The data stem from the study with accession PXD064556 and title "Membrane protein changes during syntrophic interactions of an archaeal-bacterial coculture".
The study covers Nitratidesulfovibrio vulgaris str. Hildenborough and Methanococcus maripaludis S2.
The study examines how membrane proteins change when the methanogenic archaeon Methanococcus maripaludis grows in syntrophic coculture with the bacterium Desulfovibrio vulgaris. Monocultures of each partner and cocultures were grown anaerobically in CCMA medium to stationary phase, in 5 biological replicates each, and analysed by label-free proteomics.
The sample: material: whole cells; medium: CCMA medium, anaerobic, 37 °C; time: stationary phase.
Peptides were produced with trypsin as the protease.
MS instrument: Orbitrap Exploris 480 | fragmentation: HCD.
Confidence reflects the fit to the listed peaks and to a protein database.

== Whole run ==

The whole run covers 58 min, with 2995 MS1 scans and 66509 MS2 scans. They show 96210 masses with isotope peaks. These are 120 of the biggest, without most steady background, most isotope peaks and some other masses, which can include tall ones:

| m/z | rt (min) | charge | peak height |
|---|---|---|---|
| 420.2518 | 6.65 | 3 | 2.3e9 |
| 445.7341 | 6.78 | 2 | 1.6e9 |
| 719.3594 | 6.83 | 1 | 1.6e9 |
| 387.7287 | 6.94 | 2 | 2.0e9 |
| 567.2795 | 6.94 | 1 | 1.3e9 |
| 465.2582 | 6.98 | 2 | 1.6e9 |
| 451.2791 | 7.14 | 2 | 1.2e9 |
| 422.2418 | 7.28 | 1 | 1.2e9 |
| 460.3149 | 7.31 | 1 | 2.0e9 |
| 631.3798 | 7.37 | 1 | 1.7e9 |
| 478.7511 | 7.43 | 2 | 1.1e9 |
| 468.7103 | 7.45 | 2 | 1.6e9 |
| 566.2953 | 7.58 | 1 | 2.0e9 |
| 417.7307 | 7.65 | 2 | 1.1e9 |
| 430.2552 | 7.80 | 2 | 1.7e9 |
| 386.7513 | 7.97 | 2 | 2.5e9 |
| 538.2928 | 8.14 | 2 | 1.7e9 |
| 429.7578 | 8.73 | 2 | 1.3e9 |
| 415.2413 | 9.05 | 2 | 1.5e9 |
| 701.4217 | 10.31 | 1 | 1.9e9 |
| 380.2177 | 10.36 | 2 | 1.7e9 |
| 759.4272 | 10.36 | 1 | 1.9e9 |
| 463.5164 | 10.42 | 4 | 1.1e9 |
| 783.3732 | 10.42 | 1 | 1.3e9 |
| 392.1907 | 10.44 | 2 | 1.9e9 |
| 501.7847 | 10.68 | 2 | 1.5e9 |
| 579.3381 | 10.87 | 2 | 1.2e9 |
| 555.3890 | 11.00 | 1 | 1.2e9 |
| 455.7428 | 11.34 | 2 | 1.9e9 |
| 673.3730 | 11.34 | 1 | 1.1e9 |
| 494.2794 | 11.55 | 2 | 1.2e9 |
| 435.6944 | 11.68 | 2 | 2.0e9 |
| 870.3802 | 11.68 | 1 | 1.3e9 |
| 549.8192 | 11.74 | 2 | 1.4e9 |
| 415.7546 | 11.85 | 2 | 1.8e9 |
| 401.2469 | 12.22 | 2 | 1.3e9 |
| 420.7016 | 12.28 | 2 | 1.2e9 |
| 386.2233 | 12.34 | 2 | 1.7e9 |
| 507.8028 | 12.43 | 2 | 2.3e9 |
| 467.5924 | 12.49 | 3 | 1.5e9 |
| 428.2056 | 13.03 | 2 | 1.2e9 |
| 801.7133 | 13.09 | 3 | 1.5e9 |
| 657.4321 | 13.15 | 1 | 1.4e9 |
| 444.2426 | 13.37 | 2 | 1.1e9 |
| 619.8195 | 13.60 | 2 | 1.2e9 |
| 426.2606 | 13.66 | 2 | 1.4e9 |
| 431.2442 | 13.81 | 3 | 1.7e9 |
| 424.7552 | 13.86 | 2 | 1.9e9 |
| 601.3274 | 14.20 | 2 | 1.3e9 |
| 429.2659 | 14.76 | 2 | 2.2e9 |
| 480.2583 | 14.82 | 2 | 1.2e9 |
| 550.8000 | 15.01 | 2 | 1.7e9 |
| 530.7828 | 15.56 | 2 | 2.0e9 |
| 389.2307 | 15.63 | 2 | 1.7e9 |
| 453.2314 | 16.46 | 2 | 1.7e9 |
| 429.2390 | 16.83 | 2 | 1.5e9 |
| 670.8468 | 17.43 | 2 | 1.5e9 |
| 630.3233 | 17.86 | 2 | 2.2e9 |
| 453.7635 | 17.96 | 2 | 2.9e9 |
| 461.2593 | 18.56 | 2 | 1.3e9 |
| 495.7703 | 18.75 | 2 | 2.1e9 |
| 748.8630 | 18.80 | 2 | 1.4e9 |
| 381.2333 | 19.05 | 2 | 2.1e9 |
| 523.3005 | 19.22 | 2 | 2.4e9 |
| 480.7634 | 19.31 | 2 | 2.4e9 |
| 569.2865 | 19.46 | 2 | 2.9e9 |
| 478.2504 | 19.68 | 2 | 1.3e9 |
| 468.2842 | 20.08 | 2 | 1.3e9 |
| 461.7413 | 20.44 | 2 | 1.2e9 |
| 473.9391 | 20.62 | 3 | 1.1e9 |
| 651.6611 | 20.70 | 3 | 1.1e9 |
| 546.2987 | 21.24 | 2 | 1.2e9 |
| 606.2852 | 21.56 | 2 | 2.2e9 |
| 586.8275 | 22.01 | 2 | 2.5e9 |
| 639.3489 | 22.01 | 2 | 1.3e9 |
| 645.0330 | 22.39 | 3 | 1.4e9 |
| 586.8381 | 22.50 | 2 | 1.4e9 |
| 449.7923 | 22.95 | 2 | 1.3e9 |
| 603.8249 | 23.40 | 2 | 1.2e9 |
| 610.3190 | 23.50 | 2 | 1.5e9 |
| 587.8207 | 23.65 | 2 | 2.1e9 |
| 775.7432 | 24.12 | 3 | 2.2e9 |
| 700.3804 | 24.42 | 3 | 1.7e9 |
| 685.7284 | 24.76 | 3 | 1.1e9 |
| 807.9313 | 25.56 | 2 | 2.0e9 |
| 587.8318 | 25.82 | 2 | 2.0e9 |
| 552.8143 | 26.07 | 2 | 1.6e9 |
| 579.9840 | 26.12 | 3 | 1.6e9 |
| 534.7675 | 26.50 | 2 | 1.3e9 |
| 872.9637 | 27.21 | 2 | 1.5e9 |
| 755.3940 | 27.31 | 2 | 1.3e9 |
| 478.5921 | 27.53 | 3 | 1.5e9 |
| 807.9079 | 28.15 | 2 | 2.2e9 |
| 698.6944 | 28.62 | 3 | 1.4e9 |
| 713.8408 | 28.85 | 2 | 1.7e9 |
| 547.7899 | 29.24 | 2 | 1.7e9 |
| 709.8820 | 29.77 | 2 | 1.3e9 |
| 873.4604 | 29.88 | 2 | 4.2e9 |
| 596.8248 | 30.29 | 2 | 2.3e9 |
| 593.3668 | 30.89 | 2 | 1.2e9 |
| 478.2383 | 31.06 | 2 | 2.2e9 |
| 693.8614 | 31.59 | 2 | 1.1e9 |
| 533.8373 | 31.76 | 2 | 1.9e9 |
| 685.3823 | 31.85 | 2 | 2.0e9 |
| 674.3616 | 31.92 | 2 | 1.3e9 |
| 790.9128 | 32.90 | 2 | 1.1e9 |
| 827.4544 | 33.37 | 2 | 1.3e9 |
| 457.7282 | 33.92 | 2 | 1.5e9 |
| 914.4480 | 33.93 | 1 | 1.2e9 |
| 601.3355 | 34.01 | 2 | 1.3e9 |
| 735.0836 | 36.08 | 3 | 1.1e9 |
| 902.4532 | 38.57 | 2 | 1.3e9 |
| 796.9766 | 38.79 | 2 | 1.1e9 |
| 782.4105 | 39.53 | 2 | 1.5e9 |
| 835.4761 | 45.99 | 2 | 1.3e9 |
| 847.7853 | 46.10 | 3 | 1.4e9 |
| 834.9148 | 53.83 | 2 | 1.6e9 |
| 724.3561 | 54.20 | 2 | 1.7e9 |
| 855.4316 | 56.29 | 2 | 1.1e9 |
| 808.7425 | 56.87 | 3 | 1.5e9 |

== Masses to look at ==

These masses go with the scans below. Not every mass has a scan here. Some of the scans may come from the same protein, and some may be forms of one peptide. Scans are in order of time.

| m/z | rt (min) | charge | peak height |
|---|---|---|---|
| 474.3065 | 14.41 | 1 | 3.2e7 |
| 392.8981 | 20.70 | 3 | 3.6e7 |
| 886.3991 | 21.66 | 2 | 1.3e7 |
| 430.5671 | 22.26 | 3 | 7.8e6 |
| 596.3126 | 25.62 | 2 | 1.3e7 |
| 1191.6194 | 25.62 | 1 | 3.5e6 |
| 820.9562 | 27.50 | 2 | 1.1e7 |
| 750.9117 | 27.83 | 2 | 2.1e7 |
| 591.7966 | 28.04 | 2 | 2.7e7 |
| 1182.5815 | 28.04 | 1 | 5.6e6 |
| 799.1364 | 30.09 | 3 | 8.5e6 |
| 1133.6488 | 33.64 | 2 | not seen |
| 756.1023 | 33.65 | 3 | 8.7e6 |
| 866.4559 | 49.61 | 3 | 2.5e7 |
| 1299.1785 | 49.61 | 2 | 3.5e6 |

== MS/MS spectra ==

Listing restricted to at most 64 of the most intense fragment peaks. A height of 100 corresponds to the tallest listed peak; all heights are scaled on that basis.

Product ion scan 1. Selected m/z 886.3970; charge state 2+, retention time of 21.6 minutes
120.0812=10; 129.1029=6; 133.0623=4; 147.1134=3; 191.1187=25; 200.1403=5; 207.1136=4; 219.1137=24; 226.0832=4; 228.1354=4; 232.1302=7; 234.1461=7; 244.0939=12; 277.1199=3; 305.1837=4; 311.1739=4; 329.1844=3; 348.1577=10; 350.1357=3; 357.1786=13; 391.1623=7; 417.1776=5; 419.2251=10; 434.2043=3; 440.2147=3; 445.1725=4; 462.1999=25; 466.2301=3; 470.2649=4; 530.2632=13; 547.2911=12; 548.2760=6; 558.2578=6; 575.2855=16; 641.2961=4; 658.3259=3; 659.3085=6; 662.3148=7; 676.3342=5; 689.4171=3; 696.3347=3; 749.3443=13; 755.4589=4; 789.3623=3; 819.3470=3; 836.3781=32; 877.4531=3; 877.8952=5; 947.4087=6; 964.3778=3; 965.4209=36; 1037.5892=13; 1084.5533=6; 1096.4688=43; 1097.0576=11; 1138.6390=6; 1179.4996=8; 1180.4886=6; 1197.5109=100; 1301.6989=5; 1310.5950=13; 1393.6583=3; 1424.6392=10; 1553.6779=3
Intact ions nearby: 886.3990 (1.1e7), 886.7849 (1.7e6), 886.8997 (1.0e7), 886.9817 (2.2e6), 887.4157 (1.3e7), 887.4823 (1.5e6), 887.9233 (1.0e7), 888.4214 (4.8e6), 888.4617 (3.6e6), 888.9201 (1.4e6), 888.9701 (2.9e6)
Fragment matches: 147.1134 y1, 234.1461 y2, 305.1837 y3, 419.2251 y4, 662.3148 y6, 749.3443 y7, 836.3781 y8, 965.4209 y9, 1096.4688 y10, 1197.5109 y11, 1310.5950 y12, 1424.6392 y13, 1553.6779 y14, 219.1137 b2, 348.1577 b3, 462.1999 b4, 575.2855 b5, 676.3342 b6, 129.1029 y1-H2O, 530.2632 y5-H2O, 819.3470 y8-NH3, 947.4087 y9-H2O, 1179.4996 y11-H2O, 1180.4886 y11-NH3, 445.1725 b4-NH3, 558.2578 b5-NH3, 658.3259 b6-H2O, 659.3085 b6-NH3, 789.3623 b7-H2O, 191.1187 a2, 434.2043 a4, 547.2911 a5, 200.1403 int NI-CO, 226.0832 int EN-H2O, 228.1354 int NI, 244.0939 int EN, 277.1199 int FE, 311.1739 int NIT-H2O, 329.1844 int NIT, 357.1786 int ENI, 391.1623 int FEN, 120.0812 imm F
Interpretation: AFENITMESSNENASK, 0.99

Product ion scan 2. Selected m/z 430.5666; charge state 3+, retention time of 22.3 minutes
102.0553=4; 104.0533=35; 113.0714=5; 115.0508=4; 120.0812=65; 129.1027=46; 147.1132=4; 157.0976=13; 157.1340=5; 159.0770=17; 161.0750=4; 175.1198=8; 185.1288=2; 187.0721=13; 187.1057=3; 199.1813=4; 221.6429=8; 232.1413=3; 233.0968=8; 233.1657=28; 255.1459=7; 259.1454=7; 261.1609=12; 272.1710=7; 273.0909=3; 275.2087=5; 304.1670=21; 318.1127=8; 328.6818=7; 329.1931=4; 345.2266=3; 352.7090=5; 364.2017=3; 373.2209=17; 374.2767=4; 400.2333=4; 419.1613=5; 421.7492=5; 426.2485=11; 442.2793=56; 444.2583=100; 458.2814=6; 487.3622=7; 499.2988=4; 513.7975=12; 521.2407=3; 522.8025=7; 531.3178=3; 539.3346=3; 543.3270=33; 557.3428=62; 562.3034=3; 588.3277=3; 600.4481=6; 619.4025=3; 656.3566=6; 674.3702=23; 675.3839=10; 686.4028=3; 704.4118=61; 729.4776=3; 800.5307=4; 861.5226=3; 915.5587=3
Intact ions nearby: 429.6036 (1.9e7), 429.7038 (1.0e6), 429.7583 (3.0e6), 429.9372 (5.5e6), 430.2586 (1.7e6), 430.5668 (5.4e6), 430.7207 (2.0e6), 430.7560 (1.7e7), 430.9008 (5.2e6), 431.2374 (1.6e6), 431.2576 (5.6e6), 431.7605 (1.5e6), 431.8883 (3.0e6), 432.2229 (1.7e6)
Fragment matches: 147.1132 y1, 275.2087 y2, 374.2767 y3, 487.3622 y4, 600.4481 y5, 800.5307 y7, 915.5587 y8, 458.2814 y8²⁺, 522.8025 y9²⁺, 588.3277 y10²⁺, 115.0508 b2, 129.1027 y1-H2O, 513.7975 y9-H2O²⁺, 102.0553 imm E, 104.0533 imm M
Interpretation: GGMEDAELLVKK, 0.90

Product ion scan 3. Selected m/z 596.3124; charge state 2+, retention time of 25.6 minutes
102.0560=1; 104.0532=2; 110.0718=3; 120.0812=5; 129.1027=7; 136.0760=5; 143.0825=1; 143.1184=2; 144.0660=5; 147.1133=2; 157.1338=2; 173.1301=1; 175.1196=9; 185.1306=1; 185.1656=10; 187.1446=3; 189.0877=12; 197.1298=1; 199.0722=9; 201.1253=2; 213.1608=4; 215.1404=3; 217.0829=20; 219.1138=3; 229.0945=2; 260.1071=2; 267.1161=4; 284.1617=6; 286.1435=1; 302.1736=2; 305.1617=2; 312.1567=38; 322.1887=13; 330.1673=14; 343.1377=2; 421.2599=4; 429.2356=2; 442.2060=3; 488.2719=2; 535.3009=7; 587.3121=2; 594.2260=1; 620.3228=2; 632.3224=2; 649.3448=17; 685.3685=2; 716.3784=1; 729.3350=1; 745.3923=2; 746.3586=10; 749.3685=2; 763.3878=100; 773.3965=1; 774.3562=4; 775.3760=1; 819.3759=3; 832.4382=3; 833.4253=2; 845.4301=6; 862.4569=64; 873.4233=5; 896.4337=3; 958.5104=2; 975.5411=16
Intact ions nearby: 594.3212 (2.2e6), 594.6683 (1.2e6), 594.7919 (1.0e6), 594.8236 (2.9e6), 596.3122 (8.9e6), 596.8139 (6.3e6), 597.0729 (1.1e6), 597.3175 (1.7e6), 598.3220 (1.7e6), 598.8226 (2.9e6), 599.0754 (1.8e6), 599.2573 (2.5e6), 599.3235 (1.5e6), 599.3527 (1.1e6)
Fragment matches: 175.1196 y1, 322.1887 y2, 421.2599 y3, 535.3009 y4, 649.3448 y5, 763.3878 y6, 862.4569 y7, 975.5411 y8, 488.2719 y8²⁺, 217.0829 b2, 330.1673 b3, 429.2356 b4, 305.1617 y2-NH3, 632.3224 y5-NH3, 746.3586 y6-NH3, 845.4301 y7-NH3, 958.5104 y8-NH3, 199.0722 b2-H2O, 312.1567 b3-H2O, 189.0877 a2, 302.1736 a3, 587.3121 p-H2O²⁺, 185.1656 int LV-CO, 187.1446 int TL-CO, 197.1298 int TL-H2O, 213.1608 int LV, 215.1404 int TL, 229.0945 int NN, 343.1377 int NNN, 442.2060 int VNNN, 120.0812 imm F
Interpretation: DTLVNNNVFR, 0.99

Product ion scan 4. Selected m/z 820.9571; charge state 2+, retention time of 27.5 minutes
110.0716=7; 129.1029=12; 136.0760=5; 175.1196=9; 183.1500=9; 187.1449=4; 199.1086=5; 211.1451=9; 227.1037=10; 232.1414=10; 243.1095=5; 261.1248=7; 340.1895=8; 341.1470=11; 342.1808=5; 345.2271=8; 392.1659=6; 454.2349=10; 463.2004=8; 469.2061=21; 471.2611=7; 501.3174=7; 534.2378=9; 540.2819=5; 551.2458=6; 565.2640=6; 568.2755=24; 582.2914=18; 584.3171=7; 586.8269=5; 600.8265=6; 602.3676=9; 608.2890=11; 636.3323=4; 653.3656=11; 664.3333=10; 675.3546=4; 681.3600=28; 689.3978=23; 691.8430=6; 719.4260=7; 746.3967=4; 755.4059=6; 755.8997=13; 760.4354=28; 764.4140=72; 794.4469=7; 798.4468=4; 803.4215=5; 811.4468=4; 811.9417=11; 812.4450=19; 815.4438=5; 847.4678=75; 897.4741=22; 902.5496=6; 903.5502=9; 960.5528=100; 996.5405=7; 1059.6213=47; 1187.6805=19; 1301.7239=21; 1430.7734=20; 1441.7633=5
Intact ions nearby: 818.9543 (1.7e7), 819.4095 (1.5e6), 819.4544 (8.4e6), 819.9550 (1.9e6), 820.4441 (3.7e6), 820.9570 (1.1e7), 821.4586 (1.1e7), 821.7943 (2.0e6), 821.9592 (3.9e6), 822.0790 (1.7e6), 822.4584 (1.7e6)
Fragment matches: 175.1196 y1, 232.1414 y2, 345.2271 y3, 501.3174 y5, 602.3676 y6, 689.3978 y7, 760.4354 y8, 847.4678 y9, 960.5528 y10, 1059.6213 y11, 1187.6805 y12, 1301.7239 y13, 1430.7734 y14, 764.4140 y15²⁺, 211.1451 b2, 340.1895 b3, 454.2349 b4, 582.2914 b5, 681.3600 b6, 794.4469 b7, 755.4059 y15-H2O²⁺, 755.8997 y15-NH3²⁺, 565.2640 b5-NH3, 664.3333 b6-NH3, 183.1500 a2, 653.3656 a6, 812.4450 p-NH3²⁺, 199.1086 int PE-CO, 227.1037 int PE, 243.1095 int NQ, 341.1470 int PEN, 342.1808 int NQV, 469.2061 int PENQ, 568.2755 int PENQV
Interpretation: IPENQVLSASTGVIGR, 0.99

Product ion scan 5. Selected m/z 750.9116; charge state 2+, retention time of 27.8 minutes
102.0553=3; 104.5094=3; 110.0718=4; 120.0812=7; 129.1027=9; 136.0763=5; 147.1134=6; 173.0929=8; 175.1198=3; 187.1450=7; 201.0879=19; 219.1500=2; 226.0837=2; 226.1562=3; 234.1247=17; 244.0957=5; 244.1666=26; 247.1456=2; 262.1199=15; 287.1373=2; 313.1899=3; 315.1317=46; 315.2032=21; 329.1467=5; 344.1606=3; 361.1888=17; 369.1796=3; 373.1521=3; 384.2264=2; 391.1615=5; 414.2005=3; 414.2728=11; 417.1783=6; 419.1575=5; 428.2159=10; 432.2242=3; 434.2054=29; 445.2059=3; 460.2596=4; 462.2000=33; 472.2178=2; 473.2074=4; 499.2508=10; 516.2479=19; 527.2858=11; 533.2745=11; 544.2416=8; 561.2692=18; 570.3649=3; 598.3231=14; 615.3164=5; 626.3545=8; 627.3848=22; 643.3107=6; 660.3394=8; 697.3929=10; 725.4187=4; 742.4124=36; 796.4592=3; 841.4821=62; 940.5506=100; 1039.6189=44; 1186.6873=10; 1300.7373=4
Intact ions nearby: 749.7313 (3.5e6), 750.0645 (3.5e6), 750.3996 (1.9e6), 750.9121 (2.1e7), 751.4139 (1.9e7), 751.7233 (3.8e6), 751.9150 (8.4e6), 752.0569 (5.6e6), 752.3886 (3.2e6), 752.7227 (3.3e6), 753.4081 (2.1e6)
Fragment matches: 147.1134 y1, 244.1666 y2, 315.2032 y3, 414.2728 y4, 570.3649 y6, 627.3848 y7, 742.4124 y8, 841.4821 y9, 940.5506 y10, 1039.6189 y11, 1186.6873 y12, 1300.7373 y13, 201.0879 b2, 315.1317 b3, 462.2000 b4, 561.2692 b5, 660.3394 b6, 129.1027 y1-H2O, 226.1562 y2-H2O, 544.2416 b5-NH3, 643.3107 b6-NH3, 173.0929 a2, 287.1373 a3, 434.2054 a4, 533.2745 a5, 219.1500 int FV-CO, 226.0837 int EN-H2O, 234.1247 int NF-CO, 244.0957 int EN, 247.1456 int FV, 262.1199 int NF, 313.1899 int GGVV, 329.1467 int VDGG, 361.1888 int NFV, 373.1521 int ENF-H2O, 391.1615 int ENF, 460.2596 int NFVV, 102.0553 imm E, 120.0812 imm F
Interpretation: AENFVVVDGGVVAPK, 0.99

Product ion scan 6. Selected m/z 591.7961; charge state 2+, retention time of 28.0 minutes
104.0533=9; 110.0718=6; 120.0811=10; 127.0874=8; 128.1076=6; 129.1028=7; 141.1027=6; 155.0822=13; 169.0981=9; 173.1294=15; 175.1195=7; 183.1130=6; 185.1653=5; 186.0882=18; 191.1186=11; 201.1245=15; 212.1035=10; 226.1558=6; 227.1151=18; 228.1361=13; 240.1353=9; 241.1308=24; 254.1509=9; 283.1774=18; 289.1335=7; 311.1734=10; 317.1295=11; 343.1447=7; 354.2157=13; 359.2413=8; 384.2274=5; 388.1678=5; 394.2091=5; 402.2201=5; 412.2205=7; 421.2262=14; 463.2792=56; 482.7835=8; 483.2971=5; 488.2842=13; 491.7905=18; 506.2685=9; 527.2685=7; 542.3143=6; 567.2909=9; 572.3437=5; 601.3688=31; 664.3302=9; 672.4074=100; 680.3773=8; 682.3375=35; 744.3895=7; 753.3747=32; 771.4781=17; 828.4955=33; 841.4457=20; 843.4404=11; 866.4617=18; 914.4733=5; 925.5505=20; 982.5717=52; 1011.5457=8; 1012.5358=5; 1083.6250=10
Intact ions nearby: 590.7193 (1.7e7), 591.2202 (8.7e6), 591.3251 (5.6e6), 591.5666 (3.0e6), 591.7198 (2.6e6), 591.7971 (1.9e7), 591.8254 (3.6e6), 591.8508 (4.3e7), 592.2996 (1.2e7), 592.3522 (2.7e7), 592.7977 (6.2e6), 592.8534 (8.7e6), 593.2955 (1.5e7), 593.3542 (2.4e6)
Fragment matches: 227.1151 y2, 682.3375 y6, 753.3747 y7, 866.4617 y8, 186.0882 b3, 317.1295 b4, 289.1335 a4, 104.0533 imm M, 110.0718 imm H
Interpretation: GAGMIAPNMLHA, 0.90

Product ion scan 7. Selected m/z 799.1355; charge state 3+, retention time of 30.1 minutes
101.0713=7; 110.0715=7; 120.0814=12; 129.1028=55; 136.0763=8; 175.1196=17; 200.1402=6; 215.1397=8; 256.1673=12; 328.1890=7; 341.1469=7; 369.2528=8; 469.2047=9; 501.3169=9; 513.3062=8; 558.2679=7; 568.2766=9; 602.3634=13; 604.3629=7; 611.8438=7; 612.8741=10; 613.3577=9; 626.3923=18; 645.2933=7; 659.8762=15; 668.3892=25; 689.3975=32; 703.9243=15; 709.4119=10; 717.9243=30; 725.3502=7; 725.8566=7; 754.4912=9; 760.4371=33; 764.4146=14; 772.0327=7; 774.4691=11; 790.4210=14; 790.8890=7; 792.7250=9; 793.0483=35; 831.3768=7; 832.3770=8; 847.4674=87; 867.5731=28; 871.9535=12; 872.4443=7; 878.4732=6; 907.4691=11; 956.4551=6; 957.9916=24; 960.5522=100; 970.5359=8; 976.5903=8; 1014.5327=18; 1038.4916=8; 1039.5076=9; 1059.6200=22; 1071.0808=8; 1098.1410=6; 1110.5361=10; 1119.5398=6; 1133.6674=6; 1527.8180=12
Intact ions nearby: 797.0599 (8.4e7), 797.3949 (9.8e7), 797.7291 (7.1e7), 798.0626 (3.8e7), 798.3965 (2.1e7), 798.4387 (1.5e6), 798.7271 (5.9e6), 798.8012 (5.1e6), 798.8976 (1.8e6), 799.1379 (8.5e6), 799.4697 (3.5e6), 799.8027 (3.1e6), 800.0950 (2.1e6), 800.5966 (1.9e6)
Fragment matches: 175.1196 y1, 501.3169 y5, 602.3634 y6, 689.3975 y7, 760.4371 y8, 847.4674 y9, 960.5522 y10, 1059.6200 y11, 1527.8180 y15, 764.4146 y15²⁺, 1098.1410 y21²⁺, 200.1402 b2, 513.3062 b5, 626.3923 b6, 754.4912 b7, 867.5731 b8, 604.3629 b11²⁺, 668.3892 b12²⁺, 717.9243 b13²⁺, 774.4691 b14²⁺, 659.8762 b12-NH3²⁺, 709.4119 b13-NH3²⁺, 341.1469 int PEN, 469.2047 int PENQ, 568.2766 int PENQV, 101.0713 imm Q
Interpretation: KAAELLKIPENQVLSASTGVIGR selected as M+1, 0.99

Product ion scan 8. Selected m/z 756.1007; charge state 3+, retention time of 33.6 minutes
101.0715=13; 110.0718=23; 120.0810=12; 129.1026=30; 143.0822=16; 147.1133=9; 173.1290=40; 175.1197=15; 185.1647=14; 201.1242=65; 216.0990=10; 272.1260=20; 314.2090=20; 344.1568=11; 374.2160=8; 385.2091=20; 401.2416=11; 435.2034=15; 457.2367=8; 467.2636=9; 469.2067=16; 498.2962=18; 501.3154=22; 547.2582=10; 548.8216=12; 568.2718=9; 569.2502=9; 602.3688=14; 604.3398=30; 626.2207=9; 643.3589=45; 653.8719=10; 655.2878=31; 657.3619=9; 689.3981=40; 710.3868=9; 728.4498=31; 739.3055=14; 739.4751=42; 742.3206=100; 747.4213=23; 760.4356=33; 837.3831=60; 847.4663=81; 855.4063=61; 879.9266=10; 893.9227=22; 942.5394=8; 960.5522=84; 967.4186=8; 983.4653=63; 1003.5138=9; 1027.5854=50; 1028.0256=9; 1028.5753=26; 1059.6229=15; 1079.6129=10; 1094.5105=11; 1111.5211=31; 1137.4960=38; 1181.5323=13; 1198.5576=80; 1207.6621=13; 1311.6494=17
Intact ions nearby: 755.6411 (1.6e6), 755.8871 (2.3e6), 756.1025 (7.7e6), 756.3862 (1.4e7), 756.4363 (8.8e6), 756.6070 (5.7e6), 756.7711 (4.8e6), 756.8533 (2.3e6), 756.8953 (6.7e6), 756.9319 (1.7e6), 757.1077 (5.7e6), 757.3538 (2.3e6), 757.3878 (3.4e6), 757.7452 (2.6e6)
Compared with scan 4, this peptide measures about 625.38 Da heavier. Recurring here: that scan's y1, y5, y6, y7, y8, y9, y10 and y11. Shifted by that mass: scan 4's b4 to 1079.6129 (b10 here), b5 to 1207.6621 (b11 here).
Fragment matches: 175.1197 y1, 501.3154 y5, 602.3688 y6, 689.3981 y7, 760.4356 y8, 847.4663 y9, 960.5522 y10, 1059.6229 y11, 143.0822 b2, 272.1260 b3, 385.2091 b4, 498.2962 b5, 739.4751 b7, 1079.6129 b10, 1207.6621 b11, 604.3398 b11²⁺, 653.8719 b12²⁺, 942.5394 y10-H2O, 469.2067 int PENQ, 568.2718 int PENQV, 101.0715 imm Q
Interpretation: AAELLKIPENQVLSASTGVIGR, 0.99

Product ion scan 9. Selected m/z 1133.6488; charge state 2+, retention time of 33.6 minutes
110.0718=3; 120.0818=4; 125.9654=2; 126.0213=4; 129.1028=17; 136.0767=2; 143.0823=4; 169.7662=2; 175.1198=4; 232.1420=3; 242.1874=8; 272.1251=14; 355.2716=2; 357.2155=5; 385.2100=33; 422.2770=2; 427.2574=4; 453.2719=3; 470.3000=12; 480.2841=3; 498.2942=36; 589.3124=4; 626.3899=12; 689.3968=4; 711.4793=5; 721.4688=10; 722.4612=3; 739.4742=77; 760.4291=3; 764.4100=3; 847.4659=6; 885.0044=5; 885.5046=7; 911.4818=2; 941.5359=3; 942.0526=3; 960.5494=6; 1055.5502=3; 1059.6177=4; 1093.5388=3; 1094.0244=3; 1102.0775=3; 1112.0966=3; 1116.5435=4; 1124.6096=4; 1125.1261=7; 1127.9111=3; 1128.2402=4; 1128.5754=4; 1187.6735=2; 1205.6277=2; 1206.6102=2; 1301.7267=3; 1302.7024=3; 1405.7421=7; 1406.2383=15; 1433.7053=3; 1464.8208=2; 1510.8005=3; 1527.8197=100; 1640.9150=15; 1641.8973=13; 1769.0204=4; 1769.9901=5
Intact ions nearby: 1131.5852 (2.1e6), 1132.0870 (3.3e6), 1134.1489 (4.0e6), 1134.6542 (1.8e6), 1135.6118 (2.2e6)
Same neutral mass as scan 8, at another charge and at about the same time. Shared peaks include scan 8's b5, b7, y1, y7, y8, y9, y10 and y11.
Fragment matches: 175.1198 y1, 232.1420 y2, 689.3968 y7, 760.4291 y8, 847.4659 y9, 960.5494 y10, 1059.6177 y11, 1187.6735 y12, 1301.7267 y13, 1527.8197 y15, 764.4100 y15²⁺, 1640.9150 y16, 885.0044 y17²⁺, 941.5359 y18²⁺, 143.0823 b2, 272.1251 b3, 385.2100 b4, 498.2942 b5, 626.3899 b6, 739.4742 b7, 1510.8005 y15-NH3, 480.2841 b5-H2O, 721.4688 b7-H2O, 357.2155 a4, 470.3000 a5, 711.4793 a7, 1125.1261 p-NH3²⁺, 242.1874 int LK, 355.2716 int LLK, 427.2574 int AELL, 885.5046 y17²⁺+i
Interpretation: AAELLKIPENQVLSASTGVIGR, 0.99

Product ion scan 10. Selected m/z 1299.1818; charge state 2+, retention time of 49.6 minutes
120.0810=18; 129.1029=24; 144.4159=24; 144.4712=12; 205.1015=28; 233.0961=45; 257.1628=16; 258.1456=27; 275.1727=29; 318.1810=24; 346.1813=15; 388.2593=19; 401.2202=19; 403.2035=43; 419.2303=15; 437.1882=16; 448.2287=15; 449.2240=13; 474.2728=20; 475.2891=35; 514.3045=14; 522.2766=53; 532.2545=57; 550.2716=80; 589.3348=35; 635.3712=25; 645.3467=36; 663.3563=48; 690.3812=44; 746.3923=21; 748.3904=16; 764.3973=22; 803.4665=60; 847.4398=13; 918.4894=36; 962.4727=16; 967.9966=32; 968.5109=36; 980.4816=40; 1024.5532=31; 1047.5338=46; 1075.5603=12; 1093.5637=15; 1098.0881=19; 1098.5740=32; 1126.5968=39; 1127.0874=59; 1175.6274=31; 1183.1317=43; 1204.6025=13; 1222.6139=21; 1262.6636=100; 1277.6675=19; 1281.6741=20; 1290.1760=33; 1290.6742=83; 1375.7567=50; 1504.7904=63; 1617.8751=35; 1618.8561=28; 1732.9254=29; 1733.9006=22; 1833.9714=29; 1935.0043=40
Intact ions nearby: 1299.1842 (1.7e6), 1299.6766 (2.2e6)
Fragment matches: 275.1727 y2, 388.2593 y3, 475.2891 y4, 589.3348 y5, 690.3812 y6, 803.4665 y7, 918.4894 y8, 1047.5338 y9, 1175.6274 y10, 1262.6636 y11, 1375.7567 y12, 1504.7904 y13, 1617.8751 y14, 1732.9254 y15, 1833.9714 y16, 1935.0043 y17, 967.9966 y17²⁺, 1024.5532 y18²⁺, 1098.0881 y19²⁺, 1126.5968 y20²⁺, 1183.1317 y21²⁺, 233.0961 b2, 346.1813 b3, 403.2035 b4, 550.2716 b5, 663.3563 b6, 764.3973 b7, 980.4816 b9, 1093.5637 b10, 1222.6139 b11, 129.1029 y1-H2O, 257.1628 y2-H2O, 258.1456 y2-NH3, 532.2545 b5-H2O, 645.3467 b6-H2O, 746.3923 b7-H2O, 847.4398 b8-H2O, 962.4727 b9-H2O, 1075.5603 b10-H2O, 1204.6025 b11-H2O, 205.1015 a2, 318.1810 a3, 522.2766 a5, 1290.1760 p-H2O²⁺, 1290.6742 p-NH3²⁺, 419.2303 int GFIT, 449.2240 int MLGF, 120.0810 imm F
Interpretation: TMLGFITTDIEISKEDLTNSLQK, 0.99

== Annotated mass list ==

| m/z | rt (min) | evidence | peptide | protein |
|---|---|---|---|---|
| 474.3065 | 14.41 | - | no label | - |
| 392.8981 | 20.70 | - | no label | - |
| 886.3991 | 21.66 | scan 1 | AFENITMESSNENASK | argJ |
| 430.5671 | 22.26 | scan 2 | GGMEDAELLVKK | argJ |
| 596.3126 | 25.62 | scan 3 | DTLVNNNVFR | argJ |
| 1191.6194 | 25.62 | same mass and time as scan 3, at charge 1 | DTLVNNNVFR | argJ |
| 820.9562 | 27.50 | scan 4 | IPENQVLSASTGVIGR | argJ |
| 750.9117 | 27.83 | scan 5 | AENFVVVDGGVVAPK | argJ |
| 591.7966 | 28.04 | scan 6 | GAGMIAPNMLHA | argJ |
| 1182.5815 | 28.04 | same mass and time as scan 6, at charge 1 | GAGMIAPNMLHA | argJ |
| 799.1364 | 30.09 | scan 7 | KAAELLKIPENQVLSASTGVIGR selected as M+1 | argJ |
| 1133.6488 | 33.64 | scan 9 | AAELLKIPENQVLSASTGVIGR | argJ |
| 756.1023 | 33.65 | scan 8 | AAELLKIPENQVLSASTGVIGR | argJ |
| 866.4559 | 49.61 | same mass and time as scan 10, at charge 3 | TMLGFITTDIEISKEDLTNSLQK | argJ |
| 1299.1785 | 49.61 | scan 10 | TMLGFITTDIEISKEDLTNSLQK | argJ |

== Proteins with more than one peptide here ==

- Scans 1, 2, 3, 4, 5, 6, 7, 8, 9 and 10: 9 peptides of Glutamate N-acetyltransferase (argJ, P62065, Methanococcus maripaludis). These scans cover residues 2-16, 60-69, 84-117, 131-146 and 177-211 of its 408 residues.